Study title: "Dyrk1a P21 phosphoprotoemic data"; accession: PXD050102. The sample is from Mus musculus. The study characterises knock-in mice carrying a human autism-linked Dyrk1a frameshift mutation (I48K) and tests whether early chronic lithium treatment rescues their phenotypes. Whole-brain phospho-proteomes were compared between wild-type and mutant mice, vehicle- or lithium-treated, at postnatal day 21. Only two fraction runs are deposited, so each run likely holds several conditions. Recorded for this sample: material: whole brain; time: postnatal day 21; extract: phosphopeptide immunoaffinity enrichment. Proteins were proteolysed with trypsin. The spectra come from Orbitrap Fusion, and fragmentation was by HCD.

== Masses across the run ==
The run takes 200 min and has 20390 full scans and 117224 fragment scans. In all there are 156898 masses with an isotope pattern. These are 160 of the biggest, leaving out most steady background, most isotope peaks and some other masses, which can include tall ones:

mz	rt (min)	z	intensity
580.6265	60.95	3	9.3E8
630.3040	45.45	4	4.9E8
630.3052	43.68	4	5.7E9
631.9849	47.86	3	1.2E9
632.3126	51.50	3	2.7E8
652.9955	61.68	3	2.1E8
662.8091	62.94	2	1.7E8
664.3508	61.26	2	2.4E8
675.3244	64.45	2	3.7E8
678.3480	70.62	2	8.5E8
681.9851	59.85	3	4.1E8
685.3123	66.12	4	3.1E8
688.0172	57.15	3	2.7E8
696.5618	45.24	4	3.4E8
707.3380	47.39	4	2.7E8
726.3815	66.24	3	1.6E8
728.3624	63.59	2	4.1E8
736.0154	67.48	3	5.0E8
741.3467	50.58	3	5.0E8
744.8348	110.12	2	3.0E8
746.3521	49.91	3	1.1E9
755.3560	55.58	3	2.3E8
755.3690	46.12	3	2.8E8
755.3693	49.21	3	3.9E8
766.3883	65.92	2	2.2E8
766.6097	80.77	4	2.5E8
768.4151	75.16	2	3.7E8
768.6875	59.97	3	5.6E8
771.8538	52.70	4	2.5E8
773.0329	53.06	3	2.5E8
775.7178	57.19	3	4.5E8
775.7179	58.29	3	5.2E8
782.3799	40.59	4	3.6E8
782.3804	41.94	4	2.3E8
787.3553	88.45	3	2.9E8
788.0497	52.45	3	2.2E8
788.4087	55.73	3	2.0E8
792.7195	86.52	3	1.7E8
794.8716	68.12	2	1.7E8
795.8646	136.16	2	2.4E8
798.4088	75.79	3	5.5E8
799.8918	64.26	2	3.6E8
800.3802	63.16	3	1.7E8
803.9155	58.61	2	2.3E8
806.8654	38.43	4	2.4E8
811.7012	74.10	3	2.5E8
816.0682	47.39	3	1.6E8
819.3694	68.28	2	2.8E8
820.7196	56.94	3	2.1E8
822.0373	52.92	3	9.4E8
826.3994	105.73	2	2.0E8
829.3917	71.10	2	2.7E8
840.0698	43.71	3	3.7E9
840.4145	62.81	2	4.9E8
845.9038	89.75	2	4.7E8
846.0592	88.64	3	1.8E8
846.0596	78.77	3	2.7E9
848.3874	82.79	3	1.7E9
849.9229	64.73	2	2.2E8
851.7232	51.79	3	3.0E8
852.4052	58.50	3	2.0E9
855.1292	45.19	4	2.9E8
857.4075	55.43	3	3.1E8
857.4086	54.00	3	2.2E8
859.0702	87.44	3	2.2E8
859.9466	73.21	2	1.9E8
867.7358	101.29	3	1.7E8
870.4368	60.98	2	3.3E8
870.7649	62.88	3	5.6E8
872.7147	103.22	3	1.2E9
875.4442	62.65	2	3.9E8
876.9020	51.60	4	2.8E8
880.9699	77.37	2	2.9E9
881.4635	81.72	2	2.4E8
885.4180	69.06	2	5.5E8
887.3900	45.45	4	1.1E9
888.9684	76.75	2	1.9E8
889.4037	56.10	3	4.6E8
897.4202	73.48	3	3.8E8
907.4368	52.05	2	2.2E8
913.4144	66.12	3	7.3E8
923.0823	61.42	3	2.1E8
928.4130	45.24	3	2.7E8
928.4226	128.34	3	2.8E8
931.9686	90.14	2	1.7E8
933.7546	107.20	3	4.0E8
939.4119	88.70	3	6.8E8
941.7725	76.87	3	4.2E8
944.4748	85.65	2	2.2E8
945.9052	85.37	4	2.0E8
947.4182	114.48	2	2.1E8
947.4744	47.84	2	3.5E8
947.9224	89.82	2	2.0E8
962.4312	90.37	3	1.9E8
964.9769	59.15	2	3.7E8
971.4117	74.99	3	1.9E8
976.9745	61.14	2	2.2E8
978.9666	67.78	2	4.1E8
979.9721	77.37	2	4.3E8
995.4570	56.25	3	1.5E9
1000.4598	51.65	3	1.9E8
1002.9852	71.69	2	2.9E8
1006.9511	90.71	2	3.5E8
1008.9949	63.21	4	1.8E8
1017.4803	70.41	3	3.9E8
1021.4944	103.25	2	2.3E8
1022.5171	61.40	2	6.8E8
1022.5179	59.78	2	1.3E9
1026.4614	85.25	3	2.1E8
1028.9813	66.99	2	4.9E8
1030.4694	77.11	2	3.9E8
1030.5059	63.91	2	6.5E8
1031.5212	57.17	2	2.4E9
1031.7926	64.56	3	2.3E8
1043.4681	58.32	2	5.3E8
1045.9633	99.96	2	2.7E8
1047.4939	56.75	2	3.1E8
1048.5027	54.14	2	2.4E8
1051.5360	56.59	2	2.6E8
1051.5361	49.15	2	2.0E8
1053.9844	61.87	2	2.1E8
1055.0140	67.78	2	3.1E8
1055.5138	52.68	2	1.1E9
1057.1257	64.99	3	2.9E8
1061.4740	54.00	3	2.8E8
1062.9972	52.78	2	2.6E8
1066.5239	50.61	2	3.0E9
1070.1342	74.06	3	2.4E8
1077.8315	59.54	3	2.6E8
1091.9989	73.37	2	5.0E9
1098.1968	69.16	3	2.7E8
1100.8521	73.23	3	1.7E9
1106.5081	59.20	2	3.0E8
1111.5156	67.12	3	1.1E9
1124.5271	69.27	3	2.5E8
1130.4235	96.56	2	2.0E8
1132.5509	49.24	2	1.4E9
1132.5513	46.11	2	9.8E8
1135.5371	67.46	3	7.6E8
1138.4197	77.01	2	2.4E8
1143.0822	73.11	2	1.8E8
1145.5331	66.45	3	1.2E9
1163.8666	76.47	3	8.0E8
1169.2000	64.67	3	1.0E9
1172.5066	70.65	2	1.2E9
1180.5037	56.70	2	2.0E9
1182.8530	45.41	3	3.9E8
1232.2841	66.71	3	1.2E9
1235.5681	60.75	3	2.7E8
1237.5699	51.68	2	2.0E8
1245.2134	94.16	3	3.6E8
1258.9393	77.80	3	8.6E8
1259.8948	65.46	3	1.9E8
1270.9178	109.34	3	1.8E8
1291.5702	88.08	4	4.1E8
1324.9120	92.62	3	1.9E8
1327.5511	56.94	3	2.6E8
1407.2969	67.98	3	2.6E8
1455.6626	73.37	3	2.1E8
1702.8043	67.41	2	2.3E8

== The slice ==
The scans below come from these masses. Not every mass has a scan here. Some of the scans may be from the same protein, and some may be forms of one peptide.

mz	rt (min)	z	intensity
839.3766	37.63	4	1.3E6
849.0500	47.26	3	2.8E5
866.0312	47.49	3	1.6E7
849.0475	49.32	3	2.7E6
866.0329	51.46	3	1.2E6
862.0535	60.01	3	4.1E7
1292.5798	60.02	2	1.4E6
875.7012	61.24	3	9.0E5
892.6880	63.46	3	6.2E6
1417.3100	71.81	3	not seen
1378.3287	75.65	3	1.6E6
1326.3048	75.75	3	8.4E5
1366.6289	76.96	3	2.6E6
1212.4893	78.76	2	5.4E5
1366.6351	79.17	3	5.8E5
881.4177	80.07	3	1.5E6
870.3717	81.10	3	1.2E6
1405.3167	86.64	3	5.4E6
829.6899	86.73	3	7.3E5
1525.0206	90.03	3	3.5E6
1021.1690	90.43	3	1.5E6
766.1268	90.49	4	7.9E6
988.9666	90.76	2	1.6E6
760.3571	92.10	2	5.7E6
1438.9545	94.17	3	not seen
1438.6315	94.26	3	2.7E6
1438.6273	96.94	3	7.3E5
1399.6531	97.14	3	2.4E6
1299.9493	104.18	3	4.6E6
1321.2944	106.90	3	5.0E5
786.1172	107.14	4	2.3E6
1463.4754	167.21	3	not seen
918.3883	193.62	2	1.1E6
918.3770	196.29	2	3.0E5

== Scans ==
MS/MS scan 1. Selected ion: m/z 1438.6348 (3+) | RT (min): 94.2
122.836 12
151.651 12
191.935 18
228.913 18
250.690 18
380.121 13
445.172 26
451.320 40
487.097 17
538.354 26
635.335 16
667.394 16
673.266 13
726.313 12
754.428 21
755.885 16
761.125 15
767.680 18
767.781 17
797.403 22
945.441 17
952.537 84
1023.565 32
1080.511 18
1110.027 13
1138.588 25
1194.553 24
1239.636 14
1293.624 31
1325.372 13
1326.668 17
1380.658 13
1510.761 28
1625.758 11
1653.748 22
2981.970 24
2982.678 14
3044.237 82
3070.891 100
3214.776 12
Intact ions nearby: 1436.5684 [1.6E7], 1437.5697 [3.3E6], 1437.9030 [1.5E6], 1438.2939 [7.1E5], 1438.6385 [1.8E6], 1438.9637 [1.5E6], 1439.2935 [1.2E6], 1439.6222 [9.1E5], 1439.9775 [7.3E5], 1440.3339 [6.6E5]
Assignments: 380.121 is internal-PTT(+79.97), 451.320 is y(1), 538.354 is y(2), 635.335 is b(3), 667.394 is y(3), 754.428 is y(4), 755.885 is y(12)++, 797.403 is y(13)-H3PO4++, 945.441 is y(15)++, 952.537 is y(6), 1023.565 is y(7), 1080.511 is b(7), 1138.588 is y(8), 1194.553 is b(8), 1239.636 is y(9), 1293.624 is b(9), 1326.668 is y(10), 1380.658 is b(10), 1510.761 is y(12), 1625.758 is a(13), 1653.748 is b(13)
ID: (+304.21)-TNDSTEQNVSDGTPMPDS(+79.97)YPTT(+79.97)PSSTDAPTSESK(+304.21) at M+1 (50%); or (+304.21)-TNDSTEQNVSDGTPMPDSY(+79.97)PTT(+79.97)PSSTDAPTSESK(+304.21) at M+1 (20%); or (+304.21)-TNDSTEQNVSDGT(+79.97)PMPDSYPTT(+79.97)PSSTDAPTSESK(+304.21) at M+1 (10%); or (+304.21)-TNDSTEQNVSDGTPMPDS(+79.97)YPT(+79.97)TPSSTDAPTSESK(+304.21) at M+1 (5%)
The peaks do not settle the modification site.

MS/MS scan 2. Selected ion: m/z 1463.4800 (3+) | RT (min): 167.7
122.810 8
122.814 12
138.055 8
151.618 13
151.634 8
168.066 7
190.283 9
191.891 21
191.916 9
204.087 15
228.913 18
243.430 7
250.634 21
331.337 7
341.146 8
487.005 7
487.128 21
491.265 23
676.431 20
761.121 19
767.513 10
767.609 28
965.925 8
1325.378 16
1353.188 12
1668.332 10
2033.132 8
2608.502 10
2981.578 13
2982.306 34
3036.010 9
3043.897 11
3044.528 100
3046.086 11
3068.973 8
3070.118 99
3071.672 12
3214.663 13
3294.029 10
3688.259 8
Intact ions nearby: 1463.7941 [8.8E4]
Assignments: nothing assigned
ID: unassigned

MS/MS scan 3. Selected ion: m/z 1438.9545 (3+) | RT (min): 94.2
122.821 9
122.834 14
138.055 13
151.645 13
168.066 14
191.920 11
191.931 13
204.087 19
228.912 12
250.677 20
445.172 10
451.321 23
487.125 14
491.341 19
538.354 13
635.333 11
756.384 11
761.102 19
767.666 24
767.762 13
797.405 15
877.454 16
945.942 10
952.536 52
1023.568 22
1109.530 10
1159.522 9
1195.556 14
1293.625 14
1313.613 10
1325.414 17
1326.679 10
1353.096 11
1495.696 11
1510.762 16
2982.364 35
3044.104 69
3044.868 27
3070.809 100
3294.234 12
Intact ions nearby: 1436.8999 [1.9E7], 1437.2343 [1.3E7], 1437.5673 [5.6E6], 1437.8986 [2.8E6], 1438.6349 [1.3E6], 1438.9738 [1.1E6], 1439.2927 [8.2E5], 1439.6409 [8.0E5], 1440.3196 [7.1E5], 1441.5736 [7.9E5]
Assignments: 451.321 is y(1), 538.354 is y(2), 635.333 is b(3), 797.405 is y(13)-H3PO4++, 952.536 is y(6), 1023.568 is y(7), 1293.625 is b(9), 1326.679 is y(10), 1495.696 is b(11), 1510.762 is y(12)
ID: (+304.21)-TNDSTEQNVSDGT(+79.97)PMPDSYPTT(+79.97)PSSTDAPTSESK(+304.21) at M+2 (45%); or (+304.21)-TNDSTEQNVSDGTPMPDS(+79.97)YPTT(+79.97)PSSTDAPTSESK(+304.21) at M+2 (15%); or (+304.21)-TNDSTEQNVSDGT(+79.97)PMPDS(+79.97)YPTTPSSTDAPTSESK(+304.21) at M+2 (5%); or (+304.21)-TNDSTEQNVSDGTPMPDSYPT(+79.97)T(+79.97)PSSTDAPTSESK(+304.21) at M+2 (5%)
The peaks do not settle the modification site.

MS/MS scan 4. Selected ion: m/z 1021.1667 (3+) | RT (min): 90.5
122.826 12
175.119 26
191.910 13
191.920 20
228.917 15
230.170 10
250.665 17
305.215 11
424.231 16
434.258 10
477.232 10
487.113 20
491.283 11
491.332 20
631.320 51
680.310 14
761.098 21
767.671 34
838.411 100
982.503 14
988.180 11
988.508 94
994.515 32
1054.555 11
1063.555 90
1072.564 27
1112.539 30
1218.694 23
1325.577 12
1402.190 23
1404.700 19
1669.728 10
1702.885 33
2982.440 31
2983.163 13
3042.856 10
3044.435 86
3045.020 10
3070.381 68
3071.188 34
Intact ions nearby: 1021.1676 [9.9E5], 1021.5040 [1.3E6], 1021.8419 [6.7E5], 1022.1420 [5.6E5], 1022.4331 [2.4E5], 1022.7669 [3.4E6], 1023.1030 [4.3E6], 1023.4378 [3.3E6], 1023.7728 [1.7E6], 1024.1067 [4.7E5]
Assignments: 175.119 is y(1), 305.215 is tag ion, 434.258 is b(1), 631.320 is b(9)-H3PO4++, 680.310 is b(9)++, 838.411 is b(5), 988.508 is parent-H3PO4+++, 1063.555 is y(19)-H3PO4++, 1112.539 is y(19)++, 1218.694 is y(11), 1702.885 is y(15)
ID: (+304.21)-ETTSDPSRT(+79.97)PEEEPLNLEGLVAHR (55%)

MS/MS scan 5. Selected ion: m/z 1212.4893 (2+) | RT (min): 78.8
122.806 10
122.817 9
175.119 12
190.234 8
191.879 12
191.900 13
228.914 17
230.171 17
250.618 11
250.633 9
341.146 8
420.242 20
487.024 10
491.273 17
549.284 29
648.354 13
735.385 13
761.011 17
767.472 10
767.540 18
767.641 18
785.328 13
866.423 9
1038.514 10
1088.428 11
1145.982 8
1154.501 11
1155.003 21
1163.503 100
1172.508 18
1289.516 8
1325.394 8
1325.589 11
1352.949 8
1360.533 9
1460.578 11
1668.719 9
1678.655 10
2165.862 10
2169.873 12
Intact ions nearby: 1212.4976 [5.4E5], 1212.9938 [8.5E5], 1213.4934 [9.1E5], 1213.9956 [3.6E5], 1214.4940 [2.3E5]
Assignments: 175.119 is y(1), 420.242 is b(1), 549.284 is b(2), 648.354 is b(3), 735.385 is b(4), 785.328 is y(6), 866.423 is b(5), 1038.514 is b(7), 1088.428 is y(9), 1163.503 is parent-H3PO4++, 1325.589 is b(10)-H3PO4, 1460.578 is y(13)-H3PO4, 1678.655 is y(15)-H3PO4
ID: (+304.21)-DEVSMTAMS(+79.97)SSEEASC(+57.02)YR (85%); or (+304.21)-DEVSMTAMSS(+79.97)SEEASC(+57.02)YR (5%)
The peaks do not settle the modification site.

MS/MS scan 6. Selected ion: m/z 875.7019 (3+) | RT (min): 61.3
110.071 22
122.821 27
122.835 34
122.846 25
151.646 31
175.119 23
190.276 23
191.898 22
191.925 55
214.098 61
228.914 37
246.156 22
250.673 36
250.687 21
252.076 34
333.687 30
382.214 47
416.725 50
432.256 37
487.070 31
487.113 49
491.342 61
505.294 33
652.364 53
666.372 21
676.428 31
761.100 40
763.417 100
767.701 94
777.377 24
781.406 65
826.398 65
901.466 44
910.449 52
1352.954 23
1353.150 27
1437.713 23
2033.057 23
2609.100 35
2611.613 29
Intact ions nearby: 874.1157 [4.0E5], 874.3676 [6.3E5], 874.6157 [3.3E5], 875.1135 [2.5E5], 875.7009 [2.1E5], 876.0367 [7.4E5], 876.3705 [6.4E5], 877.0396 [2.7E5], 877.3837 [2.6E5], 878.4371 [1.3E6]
Assignments: 110.071 is immonium H, 175.119 is y(1), 246.156 is y(2), 333.687 is y(6)++, 382.214 is y(7)++, 416.725 is y(8)-H3PO4++, 432.256 is y(4), 505.294 is b(2), 652.364 is b(3), 666.372 is y(6), 763.417 is y(7), 781.406 is b(4), 910.449 is b(5)
ID: (+304.21)-EAFEEM(+15.99)EGTS(+79.97)PSS(+79.97)PPHSVAR (50%); or (+304.21)-EAFEEM(+15.99)EGTSPS(+79.97)S(+79.97)PPHSVAR (35%); or (+304.21)-EAFEEM(+15.99)EGT(+79.97)SPSS(+79.97)PPHSVAR (5%)
The peaks do not settle the modification site.

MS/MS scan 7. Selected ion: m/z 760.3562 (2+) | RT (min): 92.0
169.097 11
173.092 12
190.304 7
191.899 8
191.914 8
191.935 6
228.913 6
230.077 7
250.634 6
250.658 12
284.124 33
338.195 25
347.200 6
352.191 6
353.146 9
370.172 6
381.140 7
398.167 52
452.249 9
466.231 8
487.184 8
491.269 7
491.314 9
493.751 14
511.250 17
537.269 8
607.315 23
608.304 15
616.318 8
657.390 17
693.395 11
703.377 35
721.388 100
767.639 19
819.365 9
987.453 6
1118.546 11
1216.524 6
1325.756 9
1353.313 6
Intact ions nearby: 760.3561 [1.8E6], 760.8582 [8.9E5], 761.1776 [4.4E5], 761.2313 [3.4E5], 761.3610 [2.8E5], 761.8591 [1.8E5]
Assignments: 173.092 is y(2)-H2O, 284.124 is internal-PAD, 398.167 is internal-PADN, 452.249 is b(1), 511.250 is internal-PADNL, 608.304 is b(3)-H3PO4, 721.388 is b(4)-H3PO4, 819.365 is b(4), 987.453 is b(6), 1118.546 is b(8)-H3PO4, 1216.524 is b(8)
ID: (+304.21)-M(+15.99)SS(+79.97)LPADNLAT (60%); or (+304.21)-M(+15.99)S(+79.97)SLPADNLAT (40%)
The peaks do not settle the modification site.

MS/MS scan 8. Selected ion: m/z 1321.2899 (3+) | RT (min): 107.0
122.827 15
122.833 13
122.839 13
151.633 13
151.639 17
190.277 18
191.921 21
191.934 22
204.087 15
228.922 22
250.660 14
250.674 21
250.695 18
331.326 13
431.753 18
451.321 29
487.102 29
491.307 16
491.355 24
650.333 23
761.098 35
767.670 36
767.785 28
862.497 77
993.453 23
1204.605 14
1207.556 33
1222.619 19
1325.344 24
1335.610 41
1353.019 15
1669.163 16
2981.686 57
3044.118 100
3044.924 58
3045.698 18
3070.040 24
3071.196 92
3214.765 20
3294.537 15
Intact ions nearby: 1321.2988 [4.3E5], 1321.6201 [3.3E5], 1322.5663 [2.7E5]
Assignments: 431.753 is y(5)++, 451.321 is y(1), 650.333 is b(3), 862.497 is y(5), 993.453 is b(6), 1207.556 is b(8), 1222.619 is y(9), 1335.610 is b(9), 3294.537 is y(28)-NH3
ID: (+304.21)-EESPMDVDQPS(+79.97)PSAQDTQSIVISDGTPQGEK(+304.21) at M+1 (20%); or (+304.21)-EESPMDVDQPSPSAQDTQSIVISDGT(+79.97)PQGEK(+304.21) at M+1 (10%); or (+304.21)-EESPMDVDQPSPSAQDTQSIVIS(+79.97)DGTPQGEK(+304.21) at M+1 (5%); or (+304.21)-EESPMDVDQPSPSAQDTQS(+79.97)IVISDGTPQGEK(+304.21) at M+1 (5%)
The peaks do not settle the modification site.

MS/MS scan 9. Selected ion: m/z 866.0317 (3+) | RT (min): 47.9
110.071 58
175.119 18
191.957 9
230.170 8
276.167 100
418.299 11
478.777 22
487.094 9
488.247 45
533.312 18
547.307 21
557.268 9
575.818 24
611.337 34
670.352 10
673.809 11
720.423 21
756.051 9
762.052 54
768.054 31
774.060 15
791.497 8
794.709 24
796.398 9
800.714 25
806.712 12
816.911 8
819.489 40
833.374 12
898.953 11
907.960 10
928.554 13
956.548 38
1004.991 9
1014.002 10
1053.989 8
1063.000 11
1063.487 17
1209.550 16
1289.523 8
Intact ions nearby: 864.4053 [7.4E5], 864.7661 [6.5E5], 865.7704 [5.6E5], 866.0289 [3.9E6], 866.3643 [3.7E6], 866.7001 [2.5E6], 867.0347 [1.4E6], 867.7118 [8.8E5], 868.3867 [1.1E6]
Assignments: 110.071 is immonium H, 175.119 is y(1), 276.167 is y(2), 418.299 is b(1), 478.777 is b(6)++, 488.247 is y(4), 547.307 is b(7)++, 557.268 is y(5)-H3PO4, 575.818 is b(8)++, 611.337 is b(9)++, 670.352 is y(6)-H3PO4, 720.423 is b(4), 791.497 is a(5), 819.489 is b(5), 833.374 is parent-H3PO4+++, 928.554 is a(6), 956.548 is b(6)
ID: (+304.21)-LSQSVHHGASS(+79.97)EGS(+79.97)LS(+79.97)PDTR (55%); or (+304.21)-LSQSVHHGAS(+79.97)SEGS(+79.97)LS(+79.97)PDTR (30%); or (+304.21)-LSQSVHHGAS(+79.97)S(+79.97)EGSLS(+79.97)PDTR (10%)
The peaks do not settle the modification site.

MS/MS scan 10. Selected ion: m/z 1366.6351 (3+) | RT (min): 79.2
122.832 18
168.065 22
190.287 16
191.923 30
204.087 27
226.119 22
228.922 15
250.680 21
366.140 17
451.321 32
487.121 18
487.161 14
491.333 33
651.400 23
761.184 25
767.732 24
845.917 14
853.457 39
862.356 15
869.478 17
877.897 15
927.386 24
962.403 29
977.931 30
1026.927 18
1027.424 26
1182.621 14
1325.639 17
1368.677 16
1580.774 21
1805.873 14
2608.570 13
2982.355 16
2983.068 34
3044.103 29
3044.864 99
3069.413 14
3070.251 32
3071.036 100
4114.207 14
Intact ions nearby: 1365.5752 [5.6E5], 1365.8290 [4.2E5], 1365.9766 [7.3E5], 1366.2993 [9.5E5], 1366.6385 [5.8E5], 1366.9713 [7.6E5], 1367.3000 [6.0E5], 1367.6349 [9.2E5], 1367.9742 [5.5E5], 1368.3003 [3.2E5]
Assignments: 451.321 is y(1), 651.400 is y(3), 845.917 is y(13)-H2O++, 853.457 is y(5), 869.478 is b(5), 1182.621 is y(8), 1368.677 is y(10), 1580.774 is y(12), 1805.873 is y(14)
ID: (+304.21)-LQGEHS(+79.97)QNGEEEEAEIQPQPDGEESISDAEK(+304.21) (90%)

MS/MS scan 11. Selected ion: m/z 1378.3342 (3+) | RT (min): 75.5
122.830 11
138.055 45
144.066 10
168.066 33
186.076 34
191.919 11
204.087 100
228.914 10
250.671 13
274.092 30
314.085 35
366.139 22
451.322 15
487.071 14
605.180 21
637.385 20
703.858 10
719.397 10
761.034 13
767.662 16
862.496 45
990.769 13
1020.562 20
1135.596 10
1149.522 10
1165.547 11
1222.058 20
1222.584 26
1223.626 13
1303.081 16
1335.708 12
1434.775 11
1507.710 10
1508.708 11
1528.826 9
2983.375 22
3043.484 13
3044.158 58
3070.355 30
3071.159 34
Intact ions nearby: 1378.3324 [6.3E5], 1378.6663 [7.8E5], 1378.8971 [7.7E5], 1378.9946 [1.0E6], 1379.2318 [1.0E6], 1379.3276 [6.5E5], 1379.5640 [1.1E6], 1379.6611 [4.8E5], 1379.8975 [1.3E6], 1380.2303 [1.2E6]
Assignments: 451.322 is y(1), 637.385 is y(3), 719.397 is b(3), 862.496 is y(5), 1020.562 is y(7), 1135.596 is y(8), 1165.547 is b(7), 1335.708 is y(10), 1434.775 is y(11), 1507.710 is b(10), 1508.708 is b(10) 13C
ID: (+304.21)-REESPM(+15.99)DVDQPS(+79.97)PSAQDTQSIVISDGTPQGEK(+304.21) (45%); or (+304.21)-REESPM(+15.99)DVDQPSPSAQDTQS(+79.97)IVISDGTPQGEK(+304.21) (15%); or (+304.21)-REESPM(+15.99)DVDQPSPS(+79.97)AQDTQSIVISDGTPQGEK(+304.21) (15%); or (+304.21)-REESPM(+15.99)DVDQPSPSAQDT(+79.97)QSIVISDGTPQGEK(+304.21) (10%)
The peaks do not settle the modification site.

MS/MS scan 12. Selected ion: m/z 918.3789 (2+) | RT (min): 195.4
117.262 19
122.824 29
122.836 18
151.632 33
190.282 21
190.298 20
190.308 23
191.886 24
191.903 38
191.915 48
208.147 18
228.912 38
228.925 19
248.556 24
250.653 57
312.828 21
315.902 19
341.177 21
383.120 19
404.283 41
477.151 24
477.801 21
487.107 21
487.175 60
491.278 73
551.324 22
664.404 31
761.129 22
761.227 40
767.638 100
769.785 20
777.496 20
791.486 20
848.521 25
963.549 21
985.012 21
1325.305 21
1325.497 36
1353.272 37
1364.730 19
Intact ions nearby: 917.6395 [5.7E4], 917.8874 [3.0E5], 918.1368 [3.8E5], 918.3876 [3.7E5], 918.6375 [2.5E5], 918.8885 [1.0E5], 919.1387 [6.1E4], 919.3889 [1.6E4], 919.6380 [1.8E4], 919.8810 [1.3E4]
Assignments: 404.283 is b(1), 551.324 is b(2), 664.404 is b(3), 777.496 is b(4), 848.521 is b(5), 963.549 is b(6)
ID: (+304.21)-VM(+15.99)LLADS(+79.97)S(+79.97)EDEF (90%)

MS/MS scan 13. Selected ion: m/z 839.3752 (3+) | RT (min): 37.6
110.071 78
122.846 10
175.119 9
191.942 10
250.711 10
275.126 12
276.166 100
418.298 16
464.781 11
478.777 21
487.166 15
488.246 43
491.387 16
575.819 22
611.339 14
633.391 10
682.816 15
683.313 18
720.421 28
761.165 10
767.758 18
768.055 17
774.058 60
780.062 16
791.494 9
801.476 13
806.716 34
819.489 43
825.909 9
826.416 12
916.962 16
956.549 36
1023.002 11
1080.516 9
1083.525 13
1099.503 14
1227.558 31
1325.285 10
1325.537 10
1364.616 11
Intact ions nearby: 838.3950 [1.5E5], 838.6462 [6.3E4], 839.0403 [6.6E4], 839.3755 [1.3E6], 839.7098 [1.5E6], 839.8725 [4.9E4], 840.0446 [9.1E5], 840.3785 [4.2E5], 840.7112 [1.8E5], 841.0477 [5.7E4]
Assignments: 110.071 is immonium H, 175.119 is y(1), 275.126 is internal-HH, 276.166 is y(2), 418.298 is b(1), 478.777 is b(6)++, 488.246 is y(4), 575.819 is b(8)++, 611.339 is b(9)++, 633.391 is b(3), 720.421 is b(4), 791.494 is a(5), 801.476 is b(5)-H2O, 806.716 is parent-H3PO4+++, 819.489 is b(5), 825.909 is b(14)-H3PO4++, 826.416 is b(14)-H3PO4++ 13C, 956.549 is b(6), 1325.537 is y(13)-H3PO4
ID: (+304.21)-LSQSVHHGASSEGS(+79.97)LS(+79.97)PDTR (50%); or (+304.21)-LSQSVHHGASS(+79.97)EGSLS(+79.97)PDTR (30%); or (+304.21)-LSQSVHHGAS(+79.97)SEGSLS(+79.97)PDTR (15%)
The peaks do not settle the modification site.

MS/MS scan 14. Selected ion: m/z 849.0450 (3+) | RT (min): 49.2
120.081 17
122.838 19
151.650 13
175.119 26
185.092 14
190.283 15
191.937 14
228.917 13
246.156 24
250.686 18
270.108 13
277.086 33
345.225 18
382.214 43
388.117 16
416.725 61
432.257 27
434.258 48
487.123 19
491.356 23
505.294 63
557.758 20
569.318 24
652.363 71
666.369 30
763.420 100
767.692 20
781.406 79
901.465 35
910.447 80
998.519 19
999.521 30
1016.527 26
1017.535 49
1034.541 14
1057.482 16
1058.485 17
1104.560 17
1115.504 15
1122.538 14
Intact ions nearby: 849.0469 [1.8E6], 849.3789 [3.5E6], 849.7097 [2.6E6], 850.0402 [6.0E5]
Assignments: 120.081 is immonium F, 175.119 is y(1), 185.092 is internal-SP, 246.156 is y(2), 277.086 is internal-EM(+15.99), 345.225 is y(3), 382.214 is y(7)++, 416.725 is y(8)-H3PO4++, 432.257 is y(4), 434.258 is b(1), 505.294 is b(2), 557.758 is y(10)++, 569.318 is y(5), 652.363 is b(3), 666.369 is y(6), 763.420 is y(7), 781.406 is b(4), 910.447 is b(5), 1016.527 is y(10)-H3PO4, 1057.482 is b(6), 1058.485 is b(6) 13C
ID: (+304.21)-EAFEEM(+15.99)EGTSPSS(+79.97)PPHSVAR (75%); or (+304.21)-EAFEEM(+15.99)EGTS(+79.97)PSSPPHSVAR (20%); or (+304.21)-EAFEEM(+15.99)EGTSPS(+79.97)SPPHSVAR (5%)
The peaks do not settle the modification site.

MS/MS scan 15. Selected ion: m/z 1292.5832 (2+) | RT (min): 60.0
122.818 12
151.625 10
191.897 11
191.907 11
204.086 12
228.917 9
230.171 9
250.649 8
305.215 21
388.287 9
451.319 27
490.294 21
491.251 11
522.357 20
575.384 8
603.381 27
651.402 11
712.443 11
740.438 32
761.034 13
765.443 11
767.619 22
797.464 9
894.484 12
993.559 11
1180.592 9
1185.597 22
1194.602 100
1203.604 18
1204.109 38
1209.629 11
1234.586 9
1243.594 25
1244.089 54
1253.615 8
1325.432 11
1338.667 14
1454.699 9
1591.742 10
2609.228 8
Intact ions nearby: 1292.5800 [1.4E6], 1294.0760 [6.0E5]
Assignments: 305.215 is tag ion, 451.319 is y(1), 490.294 is b(2), 522.357 is y(2), 575.384 is a(3), 603.381 is b(3), 651.402 is y(3), 712.443 is a(4), 740.438 is b(4), 765.443 is y(4), 797.464 is b(5), 894.484 is y(5), 993.559 is y(6), 1209.629 is y(8), 1243.594 is parent-H3PO4++, 1244.089 is parent-H3PO4++ 13C, 1338.667 is y(9)
ID: (+304.21)-GQLHGS(+79.97)S(+79.97)DESEVENEAK(+304.21) (99%)

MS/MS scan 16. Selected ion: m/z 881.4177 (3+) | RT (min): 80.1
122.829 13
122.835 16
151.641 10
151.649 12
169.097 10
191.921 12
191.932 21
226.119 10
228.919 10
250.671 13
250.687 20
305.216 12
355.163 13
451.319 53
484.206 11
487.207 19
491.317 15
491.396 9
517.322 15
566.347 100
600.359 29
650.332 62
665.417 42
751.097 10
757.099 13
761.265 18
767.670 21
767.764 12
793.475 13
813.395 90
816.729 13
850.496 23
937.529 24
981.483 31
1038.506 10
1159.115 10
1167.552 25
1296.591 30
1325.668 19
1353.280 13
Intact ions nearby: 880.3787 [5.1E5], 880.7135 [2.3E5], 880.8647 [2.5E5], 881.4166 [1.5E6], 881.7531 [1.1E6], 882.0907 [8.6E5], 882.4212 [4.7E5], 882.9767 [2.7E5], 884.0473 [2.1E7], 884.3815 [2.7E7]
Assignments: 169.097 is internal-PA, 226.119 is internal-PAG, 305.216 is tag ion, 355.163 is internal-PAGE, 451.319 is y(1), 484.206 is internal-PAGEE, 566.347 is y(2), 650.332 is b(3), 665.417 is y(3), 793.475 is y(4), 813.395 is b(4), 850.496 is y(5), 937.529 is y(6), 981.483 is b(6), 1038.506 is b(7), 1167.552 is b(8), 1296.591 is b(9)
ID: (+304.21)-ETDYPAGEELS(+79.97)ESGQVDK(+304.21) (95%)

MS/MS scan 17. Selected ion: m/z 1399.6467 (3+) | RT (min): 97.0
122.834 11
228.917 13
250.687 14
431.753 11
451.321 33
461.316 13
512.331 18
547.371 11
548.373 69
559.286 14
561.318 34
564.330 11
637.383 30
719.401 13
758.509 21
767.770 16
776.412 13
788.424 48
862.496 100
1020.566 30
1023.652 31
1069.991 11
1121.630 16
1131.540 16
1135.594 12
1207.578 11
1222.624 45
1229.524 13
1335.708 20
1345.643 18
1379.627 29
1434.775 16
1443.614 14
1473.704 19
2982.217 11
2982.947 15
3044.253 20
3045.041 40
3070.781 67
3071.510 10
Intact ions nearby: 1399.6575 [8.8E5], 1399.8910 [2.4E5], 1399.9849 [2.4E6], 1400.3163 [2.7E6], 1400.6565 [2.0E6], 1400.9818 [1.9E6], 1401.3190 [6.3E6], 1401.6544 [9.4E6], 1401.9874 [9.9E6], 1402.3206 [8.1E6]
Assignments: 431.753 is y(5)++, 451.321 is y(1), 461.316 is b(1), 637.383 is y(3), 719.401 is b(3), 788.424 is b(4)-H3PO4, 862.496 is y(5), 1020.566 is y(7), 1131.540 is b(7)-H3PO4, 1135.594 is y(8), 1222.624 is y(9), 1229.524 is b(7), 1335.708 is y(10), 1345.643 is b(9)-H3PO4, 1434.775 is y(11), 1443.614 is b(9), 1473.704 is b(10)-H3PO4
ID: (+304.21)-REES(+79.97)PMDVDQPS(+79.97)PSAQDTQSIVISDGTPQGEK(+304.21) (30%); or (+304.21)-REES(+79.97)PMDVDQPSPSAQDTQS(+79.97)IVISDGTPQGEK(+304.21) (30%); or (+304.21)-REES(+79.97)PMDVDQPSPSAQDT(+79.97)QSIVISDGTPQGEK(+304.21) (20%); or (+304.21)-REES(+79.97)PMDVDQPSPS(+79.97)AQDTQSIVISDGTPQGEK(+304.21) (10%)
The peaks do not settle the modification site.

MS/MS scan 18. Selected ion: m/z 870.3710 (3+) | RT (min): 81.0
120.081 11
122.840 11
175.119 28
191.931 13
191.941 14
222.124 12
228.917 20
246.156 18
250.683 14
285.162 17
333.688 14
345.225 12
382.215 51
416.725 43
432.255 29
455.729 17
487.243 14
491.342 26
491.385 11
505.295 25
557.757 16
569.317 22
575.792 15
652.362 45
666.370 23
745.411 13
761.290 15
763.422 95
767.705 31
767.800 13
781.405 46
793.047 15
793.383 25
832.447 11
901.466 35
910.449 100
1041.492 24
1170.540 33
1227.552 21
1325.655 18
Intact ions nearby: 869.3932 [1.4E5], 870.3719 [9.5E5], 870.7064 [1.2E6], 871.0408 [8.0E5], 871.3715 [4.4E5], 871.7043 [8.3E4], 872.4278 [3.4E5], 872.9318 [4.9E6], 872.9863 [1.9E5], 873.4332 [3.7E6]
Assignments: 120.081 is immonium F, 175.119 is y(1), 246.156 is y(2), 285.162 is y(5)++, 333.688 is y(6)++, 345.225 is y(3), 382.215 is y(7)++, 416.725 is y(8)-H3PO4++, 432.255 is y(4), 505.295 is b(2), 557.757 is y(10)++, 569.317 is y(5), 652.362 is b(3), 666.370 is y(6), 745.411 is y(7)-H2O, 763.422 is y(7), 781.405 is b(4), 832.447 is y(8)-H3PO4, 910.449 is b(5), 1041.492 is b(6), 1170.540 is b(7), 1227.552 is b(8)
ID: (+304.21)-EAFEEMEGTS(+79.97)PSS(+79.97)PPHSVAR (85%); or (+304.21)-EAFEEMEGTSPS(+79.97)S(+79.97)PPHSVAR (5%); or (+304.21)-EAFEEMEGT(+79.97)SPSS(+79.97)PPHSVAR (5%)
The peaks do not settle the modification site.

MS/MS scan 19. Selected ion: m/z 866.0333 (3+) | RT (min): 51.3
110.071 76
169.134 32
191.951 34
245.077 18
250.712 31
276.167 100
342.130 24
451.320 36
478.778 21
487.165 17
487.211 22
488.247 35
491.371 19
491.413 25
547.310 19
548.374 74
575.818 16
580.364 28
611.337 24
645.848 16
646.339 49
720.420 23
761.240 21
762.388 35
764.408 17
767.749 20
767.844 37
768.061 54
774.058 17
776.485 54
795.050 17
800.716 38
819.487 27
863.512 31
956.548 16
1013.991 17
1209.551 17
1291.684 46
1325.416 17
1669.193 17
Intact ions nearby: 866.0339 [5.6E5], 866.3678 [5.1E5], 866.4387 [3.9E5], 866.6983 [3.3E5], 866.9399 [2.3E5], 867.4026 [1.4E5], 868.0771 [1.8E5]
Assignments: 110.071 is immonium H, 276.167 is y(2), 478.778 is b(6)++, 488.247 is y(4), 547.310 is b(7)++, 575.818 is b(8)++, 611.337 is b(9)++, 645.848 is b(10)-H3PO4++, 720.420 is b(4), 819.487 is b(5), 956.548 is b(6)
ID: (+304.21)-LSQSVHHGAS(+79.97)SEGS(+79.97)LS(+79.97)PDTR (50%); or (+304.21)-LSQSVHHGAS(+79.97)S(+79.97)EGSLS(+79.97)PDTR (25%); or (+304.21)-LSQSVHHGASS(+79.97)EGS(+79.97)LS(+79.97)PDTR (5%)
The peaks do not settle the modification site.

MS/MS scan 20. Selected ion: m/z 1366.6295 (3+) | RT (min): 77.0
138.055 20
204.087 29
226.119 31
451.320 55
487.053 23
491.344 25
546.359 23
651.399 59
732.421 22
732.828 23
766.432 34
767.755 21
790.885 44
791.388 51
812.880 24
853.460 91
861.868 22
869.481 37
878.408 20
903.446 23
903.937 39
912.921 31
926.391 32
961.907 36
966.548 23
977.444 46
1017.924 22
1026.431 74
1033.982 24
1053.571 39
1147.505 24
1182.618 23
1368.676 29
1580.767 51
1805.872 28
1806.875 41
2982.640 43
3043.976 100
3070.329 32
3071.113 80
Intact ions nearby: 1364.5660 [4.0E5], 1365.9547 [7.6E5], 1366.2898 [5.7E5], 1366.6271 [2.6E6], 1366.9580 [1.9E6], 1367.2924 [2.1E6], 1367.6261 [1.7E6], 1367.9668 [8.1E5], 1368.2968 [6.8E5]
The same precursor as scan 10, but 2 min earlier. Recurring here: scan 10's b(5), y(1), y(3), y(5), y(8), y(10), y(12) and y(14).
Assignments: 226.119 is internal-QP, 451.320 is y(1), 546.359 is b(2), 651.399 is y(3), 732.421 is b(4), 732.828 is b(10)++, 766.432 is y(4), 790.885 is y(12)++, 791.388 is y(12)++ 13C, 812.880 is b(12)-H3PO4++, 853.460 is y(5), 861.868 is b(12)++, 869.481 is b(5), 903.446 is y(14)++, 912.921 is b(14)-H3PO4++, 926.391 is b(13)++, 961.907 is b(14)++, 966.548 is y(6), 977.444 is b(15)-H3PO4++, 1017.924 is b(15)-NH3++, 1026.431 is b(15)++, 1033.982 is b(16)-H3PO4++, 1053.571 is y(7), 1147.505 is b(7)-NH3, 1182.618 is y(8), 1368.676 is y(10), 1580.767 is y(12), 1805.872 is y(14), 1806.875 is y(14) 13C
ID: (+304.21)-LQGEHS(+79.97)QNGEEEEAEIQPQPDGEESISDAEK(+304.21) (99%)

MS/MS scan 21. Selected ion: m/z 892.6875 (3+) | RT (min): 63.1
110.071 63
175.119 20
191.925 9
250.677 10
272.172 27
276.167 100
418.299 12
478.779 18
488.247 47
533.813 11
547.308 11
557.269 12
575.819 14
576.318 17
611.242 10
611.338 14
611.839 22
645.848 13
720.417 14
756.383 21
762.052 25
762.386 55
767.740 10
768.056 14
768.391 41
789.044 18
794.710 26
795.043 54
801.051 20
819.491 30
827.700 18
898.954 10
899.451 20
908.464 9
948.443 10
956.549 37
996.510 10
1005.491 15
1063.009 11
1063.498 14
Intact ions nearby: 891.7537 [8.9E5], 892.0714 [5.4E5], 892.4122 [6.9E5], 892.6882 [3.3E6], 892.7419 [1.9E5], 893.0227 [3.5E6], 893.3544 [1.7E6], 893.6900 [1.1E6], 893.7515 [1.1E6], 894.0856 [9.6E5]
Assignments: 110.071 is immonium H, 175.119 is y(1), 276.167 is y(2), 418.299 is b(1), 478.779 is b(6)++, 488.247 is y(4), 547.308 is b(7)++, 557.269 is y(5)-H3PO4, 575.819 is b(8)++, 576.318 is b(8)++ 13C, 611.338 is b(9)++, 645.848 is b(10)-H3PO4++, 720.417 is b(4), 819.491 is b(5), 956.549 is b(6)
ID: (+304.21)-LSQSVHHGAS(+79.97)S(+79.97)EGS(+79.97)LS(+79.97)PDTR (98%)

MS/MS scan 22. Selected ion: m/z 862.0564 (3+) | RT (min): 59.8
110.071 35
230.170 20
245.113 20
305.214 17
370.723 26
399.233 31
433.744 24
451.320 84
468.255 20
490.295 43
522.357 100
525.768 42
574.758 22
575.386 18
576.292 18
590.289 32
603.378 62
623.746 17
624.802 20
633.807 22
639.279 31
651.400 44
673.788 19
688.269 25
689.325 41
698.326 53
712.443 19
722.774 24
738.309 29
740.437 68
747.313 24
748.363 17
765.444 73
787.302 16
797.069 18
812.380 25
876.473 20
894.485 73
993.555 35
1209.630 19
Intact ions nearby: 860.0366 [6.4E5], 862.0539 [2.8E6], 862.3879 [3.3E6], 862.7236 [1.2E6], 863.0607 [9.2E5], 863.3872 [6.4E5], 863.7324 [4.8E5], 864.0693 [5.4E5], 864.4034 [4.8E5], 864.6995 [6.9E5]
The same neutral mass as scan 15, at another charge and at about the same time. Shared peaks include scan 15's b(4), y(1), y(2), y(3), y(4), y(5), y(6) and y(8).
Assignments: 110.071 is immonium H, 305.214 is tag ion, 370.723 is b(4)++, 399.233 is b(5)++, 433.744 is b(6)-H3PO4++, 451.320 is y(1), 490.295 is b(2), 522.357 is y(2), 574.758 is b(8)-H3PO4++, 575.386 is a(3), 603.378 is b(3), 623.746 is b(8)++, 639.279 is b(9)-H3PO4++, 651.400 is y(3), 688.269 is b(9)++, 712.443 is a(4), 722.774 is b(10)-H2O++, 740.437 is b(4), 747.313 is b(11)-H3PO4++, 765.444 is y(4), 787.302 is b(11)-H2O++, 876.473 is y(5)-H2O, 894.485 is y(5), 993.555 is y(6), 1209.630 is y(8)
ID: (+304.21)-GQLHGS(+79.97)S(+79.97)DESEVENEAK(+304.21) (99%)

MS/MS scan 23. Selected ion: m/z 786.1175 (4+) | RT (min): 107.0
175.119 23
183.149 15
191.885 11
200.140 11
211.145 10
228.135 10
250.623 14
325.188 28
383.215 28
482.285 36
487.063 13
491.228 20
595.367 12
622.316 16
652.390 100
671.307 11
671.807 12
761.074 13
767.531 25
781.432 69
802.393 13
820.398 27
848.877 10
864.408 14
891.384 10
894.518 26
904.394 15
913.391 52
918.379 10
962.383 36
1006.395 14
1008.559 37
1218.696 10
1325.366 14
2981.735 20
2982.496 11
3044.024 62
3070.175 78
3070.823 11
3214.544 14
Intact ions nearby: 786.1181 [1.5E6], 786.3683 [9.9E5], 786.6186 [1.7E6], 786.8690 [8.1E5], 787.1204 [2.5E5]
Assignments: 175.119 is y(1), 183.149 is internal-PL-CO, 200.140 is internal-LN-CO, 211.145 is internal-PL, 228.135 is internal-LN, 325.188 is internal-PLN, 383.215 is y(3), 482.285 is y(4), 595.367 is y(5), 652.390 is y(6), 671.307 is b(9)-H3PO4++, 671.807 is b(9)-H3PO4++ 13C, 781.432 is y(7), 820.398 is b(5)-H3PO4, 848.877 is b(12)-H3PO4++, 894.518 is y(8), 913.391 is b(13)-H3PO4++, 918.379 is b(5), 962.383 is b(13)++, 1008.559 is y(9), 1218.696 is y(11)
ID: (+304.21)-ET(+79.97)TSDPSRT(+79.97)PEEEPLNLEGLVAHR (40%); or (+304.21)-ET(+79.97)TSDPS(+79.97)RTPEEEPLNLEGLVAHR (20%); or (+304.21)-ETT(+79.97)SDPSRT(+79.97)PEEEPLNLEGLVAHR (15%); or (+304.21)-ETTS(+79.97)DPSRT(+79.97)PEEEPLNLEGLVAHR (10%)
The peaks do not settle the modification site.

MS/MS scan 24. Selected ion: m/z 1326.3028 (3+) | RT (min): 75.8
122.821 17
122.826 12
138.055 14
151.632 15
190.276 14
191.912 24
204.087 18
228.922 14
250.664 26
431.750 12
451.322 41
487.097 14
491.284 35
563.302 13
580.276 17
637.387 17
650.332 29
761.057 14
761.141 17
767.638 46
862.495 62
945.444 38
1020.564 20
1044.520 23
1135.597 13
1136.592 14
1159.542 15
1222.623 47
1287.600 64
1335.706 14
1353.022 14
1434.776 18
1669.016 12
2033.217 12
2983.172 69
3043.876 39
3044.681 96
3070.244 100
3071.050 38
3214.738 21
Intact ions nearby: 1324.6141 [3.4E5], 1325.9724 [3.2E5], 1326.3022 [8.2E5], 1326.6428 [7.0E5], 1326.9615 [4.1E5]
Assignments: 431.750 is y(5)++, 451.322 is y(1), 563.302 is b(2), 637.387 is y(3), 650.332 is b(3), 862.495 is y(5), 945.444 is b(6)-CH4SO, 1020.564 is y(7), 1044.520 is b(7)-CH4SO, 1135.597 is y(8), 1136.592 is y(8) 13C, 1159.542 is b(8)-CH4SO, 1222.623 is y(9), 1287.600 is b(9)-CH4SO, 1335.706 is y(10), 1434.776 is y(11)
ID: (+304.21)-EESPM(+15.99)DVDQPS(+79.97)PSAQDTQSIVISDGTPQGEK(+304.21) (60%); or (+304.21)-EESPM(+15.99)DVDQPSPS(+79.97)AQDTQSIVISDGTPQGEK(+304.21) (10%); or (+304.21)-EESPM(+15.99)DVDQPSPSAQDTQS(+79.97)IVISDGTPQGEK(+304.21) (10%); or (+304.21)-EES(+79.97)PM(+15.99)DVDQPSPSAQDTQSIVISDGTPQGEK(+304.21) (5%)
The peaks do not settle the modification site.

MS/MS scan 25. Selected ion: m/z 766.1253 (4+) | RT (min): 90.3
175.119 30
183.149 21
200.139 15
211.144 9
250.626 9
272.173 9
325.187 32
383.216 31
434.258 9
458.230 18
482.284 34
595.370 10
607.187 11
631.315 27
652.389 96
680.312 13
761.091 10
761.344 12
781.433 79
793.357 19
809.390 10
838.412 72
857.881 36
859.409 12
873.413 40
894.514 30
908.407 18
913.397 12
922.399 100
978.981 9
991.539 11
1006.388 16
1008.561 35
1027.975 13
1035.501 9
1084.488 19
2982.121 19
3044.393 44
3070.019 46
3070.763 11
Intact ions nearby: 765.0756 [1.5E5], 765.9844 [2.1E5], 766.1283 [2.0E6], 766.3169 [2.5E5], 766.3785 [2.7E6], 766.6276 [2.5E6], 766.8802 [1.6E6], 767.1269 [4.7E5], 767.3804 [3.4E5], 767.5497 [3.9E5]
Assignments: 175.119 is y(1), 183.149 is internal-PL-CO, 211.144 is internal-PL, 325.187 is internal-PLN, 383.216 is y(3), 434.258 is b(1), 482.284 is y(4), 595.370 is y(5), 631.315 is b(9)-H3PO4++, 652.389 is y(6), 680.312 is b(9)++, 781.433 is y(7), 793.357 is b(11)++, 809.390 is y(21)+++, 838.412 is b(5), 857.881 is b(12)++, 873.413 is b(13)-H3PO4++, 894.514 is y(8), 913.397 is b(13)-H2O++, 922.399 is b(13)++, 991.539 is y(9)-NH3, 1008.561 is y(9), 1035.501 is b(16)-H3PO4++, 1084.488 is b(16)++
ID: (+304.21)-ETTSDPSRT(+79.97)PEEEPLNLEGLVAHR (70%); or (+304.21)-ETTSDPS(+79.97)RTPEEEPLNLEGLVAHR (25%)
The peaks do not settle the modification site.

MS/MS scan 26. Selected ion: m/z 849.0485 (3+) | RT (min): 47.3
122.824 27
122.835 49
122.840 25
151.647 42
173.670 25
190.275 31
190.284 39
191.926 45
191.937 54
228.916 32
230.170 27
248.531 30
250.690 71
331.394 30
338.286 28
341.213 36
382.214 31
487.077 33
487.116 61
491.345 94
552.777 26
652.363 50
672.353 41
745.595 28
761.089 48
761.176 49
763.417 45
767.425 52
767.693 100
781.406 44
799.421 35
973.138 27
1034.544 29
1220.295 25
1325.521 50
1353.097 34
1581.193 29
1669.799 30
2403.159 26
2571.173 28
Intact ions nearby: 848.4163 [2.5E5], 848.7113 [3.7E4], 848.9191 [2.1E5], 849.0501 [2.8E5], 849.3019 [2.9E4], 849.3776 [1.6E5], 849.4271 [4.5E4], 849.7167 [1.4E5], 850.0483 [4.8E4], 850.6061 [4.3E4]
Relative to scan 18, the neutral mass is about 63.97 Da lighter. Recurring here: scan 18's b(3), b(4), y(7) and y(7)++.
Assignments: 382.214 is y(7)++, 652.363 is b(3), 763.417 is y(7), 781.406 is b(4), 1034.544 is y(10)
ID: (+304.21)-EAFEEM(+15.99)EGTS(+79.97)PSSPPHSVAR (50%); or (+304.21)-EAFEEM(+15.99)EGT(+79.97)SPSSPPHSVAR (5%)
The peaks do not settle the modification site.

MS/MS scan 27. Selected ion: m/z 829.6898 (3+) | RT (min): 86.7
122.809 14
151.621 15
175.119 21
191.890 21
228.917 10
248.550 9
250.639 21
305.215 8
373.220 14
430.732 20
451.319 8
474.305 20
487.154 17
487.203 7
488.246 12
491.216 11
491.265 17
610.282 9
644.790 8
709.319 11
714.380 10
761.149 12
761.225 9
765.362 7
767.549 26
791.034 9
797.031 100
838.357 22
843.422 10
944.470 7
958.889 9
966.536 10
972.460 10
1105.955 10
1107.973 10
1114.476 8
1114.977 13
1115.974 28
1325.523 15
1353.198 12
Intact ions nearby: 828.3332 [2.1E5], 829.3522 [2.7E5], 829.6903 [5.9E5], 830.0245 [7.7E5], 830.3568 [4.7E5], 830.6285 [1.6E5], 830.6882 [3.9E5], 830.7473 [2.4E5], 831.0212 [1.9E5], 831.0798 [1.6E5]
Assignments: 175.119 is y(1), 305.215 is tag ion, 373.220 is y(6)++, 430.732 is y(7)++, 474.305 is y(4), 488.246 is y(8)++, 610.282 is y(10)++, 644.790 is y(11)-H3PO4++, 709.319 is y(12)-H3PO4++, 714.380 is b(3), 797.031 is parent-H3PO4+++, 838.357 is y(14)-H3PO4++, 843.422 is b(4), 944.470 is a(5), 972.460 is b(5)
ID: (+304.21)-FFDEEES(+79.97)EDDDRDVVTR (99%)

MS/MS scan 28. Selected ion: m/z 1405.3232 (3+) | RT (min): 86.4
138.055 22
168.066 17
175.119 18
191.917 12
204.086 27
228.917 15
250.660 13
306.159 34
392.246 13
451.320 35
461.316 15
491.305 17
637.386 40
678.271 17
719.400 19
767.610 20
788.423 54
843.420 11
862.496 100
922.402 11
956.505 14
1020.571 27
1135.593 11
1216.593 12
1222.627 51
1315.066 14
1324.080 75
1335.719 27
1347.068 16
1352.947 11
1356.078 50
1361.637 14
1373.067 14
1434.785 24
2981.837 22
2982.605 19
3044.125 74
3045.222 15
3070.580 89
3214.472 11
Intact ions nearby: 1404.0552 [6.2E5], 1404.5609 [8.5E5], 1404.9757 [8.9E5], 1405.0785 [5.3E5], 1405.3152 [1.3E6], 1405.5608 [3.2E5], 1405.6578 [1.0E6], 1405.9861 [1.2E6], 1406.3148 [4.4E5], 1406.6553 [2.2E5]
Assignments: 451.320 is y(1), 461.316 is b(1), 637.386 is y(3), 719.400 is b(3), 788.423 is b(4)-H3PO4, 862.496 is y(5), 1020.571 is y(7), 1135.593 is y(8), 1222.627 is y(9), 1335.719 is y(10), 1361.637 is b(9)-H3PO4, 1434.785 is y(11)
ID: (+304.21)-REES(+79.97)PM(+15.99)DVDQPS(+79.97)PSAQDTQSIVISDGTPQGEK(+304.21) at M+1 (40%); or (+304.21)-REES(+79.97)PM(+15.99)DVDQPSPSAQDTQS(+79.97)IVISDGTPQGEK(+304.21) at M+1 (15%); or (+304.21)-REES(+79.97)PM(+15.99)DVDQPSPS(+79.97)AQDTQSIVISDGTPQGEK(+304.21) at M+1 (15%); or (+304.21)-REES(+79.97)PM(+15.99)DVDQPSPSAQDT(+79.97)QSIVISDGTPQGEK(+304.21) at M+1 (10%)
The peaks do not settle the modification site.

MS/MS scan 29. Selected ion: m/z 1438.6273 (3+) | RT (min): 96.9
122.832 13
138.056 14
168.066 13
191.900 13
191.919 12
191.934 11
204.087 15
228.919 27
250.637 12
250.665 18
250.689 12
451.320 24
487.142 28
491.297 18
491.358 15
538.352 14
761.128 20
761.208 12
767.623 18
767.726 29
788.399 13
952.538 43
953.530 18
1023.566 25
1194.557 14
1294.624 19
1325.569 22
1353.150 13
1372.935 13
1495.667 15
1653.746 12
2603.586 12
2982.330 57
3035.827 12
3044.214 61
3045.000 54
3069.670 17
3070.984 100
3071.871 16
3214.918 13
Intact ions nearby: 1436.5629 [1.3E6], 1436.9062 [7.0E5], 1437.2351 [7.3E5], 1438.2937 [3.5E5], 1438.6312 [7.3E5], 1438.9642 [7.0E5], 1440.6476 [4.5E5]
Assignments: nothing assigned
ID: not identified

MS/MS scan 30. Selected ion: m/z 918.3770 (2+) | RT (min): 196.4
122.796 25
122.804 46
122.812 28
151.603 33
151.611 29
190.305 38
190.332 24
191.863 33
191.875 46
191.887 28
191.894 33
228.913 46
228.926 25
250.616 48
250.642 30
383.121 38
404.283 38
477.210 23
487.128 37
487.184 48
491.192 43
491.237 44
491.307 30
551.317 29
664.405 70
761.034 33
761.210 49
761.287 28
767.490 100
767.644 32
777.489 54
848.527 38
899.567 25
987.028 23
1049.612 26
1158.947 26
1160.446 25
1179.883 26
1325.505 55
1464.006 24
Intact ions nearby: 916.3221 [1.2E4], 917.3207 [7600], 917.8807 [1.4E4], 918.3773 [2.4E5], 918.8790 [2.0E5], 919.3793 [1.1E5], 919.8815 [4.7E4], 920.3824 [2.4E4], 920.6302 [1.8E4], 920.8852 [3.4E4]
The same precursor as scan 12. Shared peaks include that scan's b(1), b(2), b(3), b(4) and b(5).
Assignments: 404.283 is b(1), 551.317 is b(2), 664.405 is b(3), 777.489 is b(4), 848.527 is b(5)
ID: (+304.21)-VM(+15.99)LLADS(+79.97)S(+79.97)EDEF (90%)

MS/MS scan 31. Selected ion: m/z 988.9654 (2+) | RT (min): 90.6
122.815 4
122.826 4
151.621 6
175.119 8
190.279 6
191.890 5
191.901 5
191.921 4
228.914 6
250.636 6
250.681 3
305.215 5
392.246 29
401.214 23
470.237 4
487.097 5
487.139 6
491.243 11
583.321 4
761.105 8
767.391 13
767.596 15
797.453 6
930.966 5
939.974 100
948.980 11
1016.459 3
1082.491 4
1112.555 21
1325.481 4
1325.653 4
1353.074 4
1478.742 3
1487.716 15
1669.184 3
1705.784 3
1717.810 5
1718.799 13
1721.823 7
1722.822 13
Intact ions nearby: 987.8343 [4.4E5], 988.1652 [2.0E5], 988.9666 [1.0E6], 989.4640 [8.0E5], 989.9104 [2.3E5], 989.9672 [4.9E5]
Assignments: 175.119 is y(1), 305.215 is tag ion, 392.246 is b(1), 401.214 is y(3), 470.237 is y(4)-H3PO4, 583.321 is y(5)-H3PO4, 767.391 is b(4), 797.453 is y(7)-H3PO4, 939.974 is parent-H3PO4++, 1082.491 is b(7), 1112.555 is y(10)-H3PO4, 1478.742 is b(11)-H3PO4
ID: (+304.21)-SPYDGEETLLS(+79.97)PER (99%)

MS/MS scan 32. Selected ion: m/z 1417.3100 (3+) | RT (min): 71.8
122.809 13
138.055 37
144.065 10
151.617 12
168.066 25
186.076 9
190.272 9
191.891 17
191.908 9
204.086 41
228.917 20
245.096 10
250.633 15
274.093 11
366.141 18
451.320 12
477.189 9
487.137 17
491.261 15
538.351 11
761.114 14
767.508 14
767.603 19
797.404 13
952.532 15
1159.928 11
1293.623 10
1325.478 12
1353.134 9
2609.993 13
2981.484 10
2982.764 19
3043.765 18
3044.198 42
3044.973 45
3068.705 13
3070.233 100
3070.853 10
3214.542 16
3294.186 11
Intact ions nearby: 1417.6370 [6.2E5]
Assignments: 451.320 is y(1), 538.351 is y(2), 797.404 is y(13)-H3PO4++, 952.532 is y(6), 1293.623 is b(9)
ID: (+304.21)-TNDSTEQNVSDGTPM(+15.99)PDSYPTT(+79.97)PSSTDAPTSESK(+304.21) at M+1 (15%); or (+304.21)-TNDSTEQNVSDGTPM(+15.99)PDSYPTTPSS(+79.97)TDAPTSESK(+304.21) at M+1 (10%); or (+304.21)-TNDSTEQNVSDGT(+79.97)PM(+15.99)PDSYPTTPSSTDAPTSESK(+304.21) at M+1 (10%); or (+304.21)-TNDSTEQNVSDGTPM(+15.99)PDSYPTTPS(+79.97)STDAPTSESK(+304.21) at M+1 (5%)
The peaks do not settle the modification site.

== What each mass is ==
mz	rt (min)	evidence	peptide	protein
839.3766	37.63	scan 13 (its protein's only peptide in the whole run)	(+304.21)-LSQSVHHGASSEGS(+79.97)LS(+79.97)PDTR (site uncertain)	Wasf3 (rests on one peptide)
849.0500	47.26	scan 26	(+304.21)-EAFEEM(+15.99)EGTS(+79.97)PSSPPHSVAR (uncertain)	Tns1, if the peptide is right
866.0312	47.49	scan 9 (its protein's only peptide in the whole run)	(+304.21)-LSQSVHHGASS(+79.97)EGS(+79.97)LS(+79.97)PDTR (site uncertain)	Wasf3 (rests on one peptide)
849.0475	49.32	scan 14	(+304.21)-EAFEEM(+15.99)EGTSPSS(+79.97)PPHSVAR (site uncertain)	Tns1
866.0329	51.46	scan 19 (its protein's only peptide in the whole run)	(+304.21)-LSQSVHHGAS(+79.97)SEGS(+79.97)LS(+79.97)PDTR (site uncertain)	Wasf3 (rests on one peptide)
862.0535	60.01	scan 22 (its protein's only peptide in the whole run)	(+304.21)-GQLHGS(+79.97)S(+79.97)DESEVENEAK(+304.21)	Utp18 (rests on one peptide)
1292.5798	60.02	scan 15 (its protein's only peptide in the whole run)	(+304.21)-GQLHGS(+79.97)S(+79.97)DESEVENEAK(+304.21)	Utp18 (rests on one peptide)
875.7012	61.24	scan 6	(+304.21)-EAFEEM(+15.99)EGTS(+79.97)PSS(+79.97)PPHSVAR (site uncertain)	Tns1
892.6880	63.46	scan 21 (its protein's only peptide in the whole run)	(+304.21)-LSQSVHHGAS(+79.97)S(+79.97)EGS(+79.97)LS(+79.97)PDTR	Wasf3 (rests on one peptide)
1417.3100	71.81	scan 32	(+304.21)-TNDSTEQNVSDGTPM(+15.99)PDSYPTT(+79.97)PSSTDAPTSESK(+304.21) at M+1 (only a guess)	Huwe1, if the peptide is right
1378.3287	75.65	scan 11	(+304.21)-REESPM(+15.99)DVDQPS(+79.97)PSAQDTQSIVISDGTPQGEK(+304.21) (site uncertain)	Huwe1
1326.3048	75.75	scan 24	(+304.21)-EESPM(+15.99)DVDQPS(+79.97)PSAQDTQSIVISDGTPQGEK(+304.21) (site uncertain)	Huwe1
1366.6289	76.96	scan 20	(+304.21)-LQGEHS(+79.97)QNGEEEEAEIQPQPDGEESISDAEK(+304.21)	Rilpl1
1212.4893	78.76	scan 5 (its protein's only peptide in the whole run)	(+304.21)-DEVSMTAMS(+79.97)SSEEASC(+57.02)YR (site uncertain)	Smim1 (rests on one peptide)
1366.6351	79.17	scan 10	(+304.21)-LQGEHS(+79.97)QNGEEEEAEIQPQPDGEESISDAEK(+304.21)	Rilpl1
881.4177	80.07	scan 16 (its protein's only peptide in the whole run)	(+304.21)-ETDYPAGEELS(+79.97)ESGQVDK(+304.21)	Spag9 (rests on one peptide)
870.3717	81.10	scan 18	(+304.21)-EAFEEMEGTS(+79.97)PSS(+79.97)PPHSVAR (site uncertain)	Tns1
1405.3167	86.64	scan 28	(+304.21)-REES(+79.97)PM(+15.99)DVDQPS(+79.97)PSAQDTQSIVISDGTPQGEK(+304.21) at M+1 (site uncertain)	Huwe1
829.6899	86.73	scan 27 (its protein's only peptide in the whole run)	(+304.21)-FFDEEES(+79.97)EDDDRDVVTR	ODAD3 (rests on one peptide)
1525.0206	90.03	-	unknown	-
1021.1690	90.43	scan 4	(+304.21)-ETTSDPSRT(+79.97)PEEEPLNLEGLVAHR (uncertain)	Tns1, if the peptide is right
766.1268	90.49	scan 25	(+304.21)-ETTSDPSRT(+79.97)PEEEPLNLEGLVAHR (site uncertain)	Tns1
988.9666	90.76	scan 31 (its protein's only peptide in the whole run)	(+304.21)-SPYDGEETLLS(+79.97)PER	Qtrt1 (rests on one peptide)
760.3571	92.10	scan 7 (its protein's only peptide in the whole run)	(+304.21)-M(+15.99)SS(+79.97)LPADNLAT (site uncertain)	Adcyap1r1 (rests on one peptide)
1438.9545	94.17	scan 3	(+304.21)-TNDSTEQNVSDGT(+79.97)PMPDSYPTT(+79.97)PSSTDAPTSESK(+304.21) at M+2 (only a guess)	Huwe1, if the peptide is right
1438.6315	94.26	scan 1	(+304.21)-TNDSTEQNVSDGTPMPDS(+79.97)YPTT(+79.97)PSSTDAPTSESK(+304.21) at M+1 (site uncertain)	Huwe1
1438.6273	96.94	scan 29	unknown	-
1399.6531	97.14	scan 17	(+304.21)-REES(+79.97)PMDVDQPS(+79.97)PSAQDTQSIVISDGTPQGEK(+304.21) (site uncertain)	Huwe1
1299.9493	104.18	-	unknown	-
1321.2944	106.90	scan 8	(+304.21)-EESPMDVDQPS(+79.97)PSAQDTQSIVISDGTPQGEK(+304.21) at M+1 (only a guess)	Huwe1, if the peptide is right
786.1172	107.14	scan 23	(+304.21)-ET(+79.97)TSDPSRT(+79.97)PEEEPLNLEGLVAHR (site uncertain)	Tns1
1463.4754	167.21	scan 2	unknown	-
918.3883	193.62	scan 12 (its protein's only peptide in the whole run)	(+304.21)-VM(+15.99)LLADS(+79.97)S(+79.97)EDEF	Armh4 (rests on one peptide)
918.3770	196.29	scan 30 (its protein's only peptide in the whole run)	(+304.21)-VM(+15.99)LLADS(+79.97)S(+79.97)EDEF	Armh4 (rests on one peptide)

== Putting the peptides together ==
- Scans 1, 11, 17, 24 and 28: 3 peptides of E3 ubiquitin-protein ligase HUWE1 (Huwe1, Q7TMY8). These scans cover residues 2726-2759 and 3807-3838 of its 4377 residues. Scans 3, 8 and 32 may belong here too.
- Scans 6, 14, 18, 23 and 25: 2 peptides of Tensin-1 (Tns1, E9Q0S6). These scans cover residues 1007-1030 and 1106-1125 of its 1888 residues. Scans 4 and 26 may belong here too.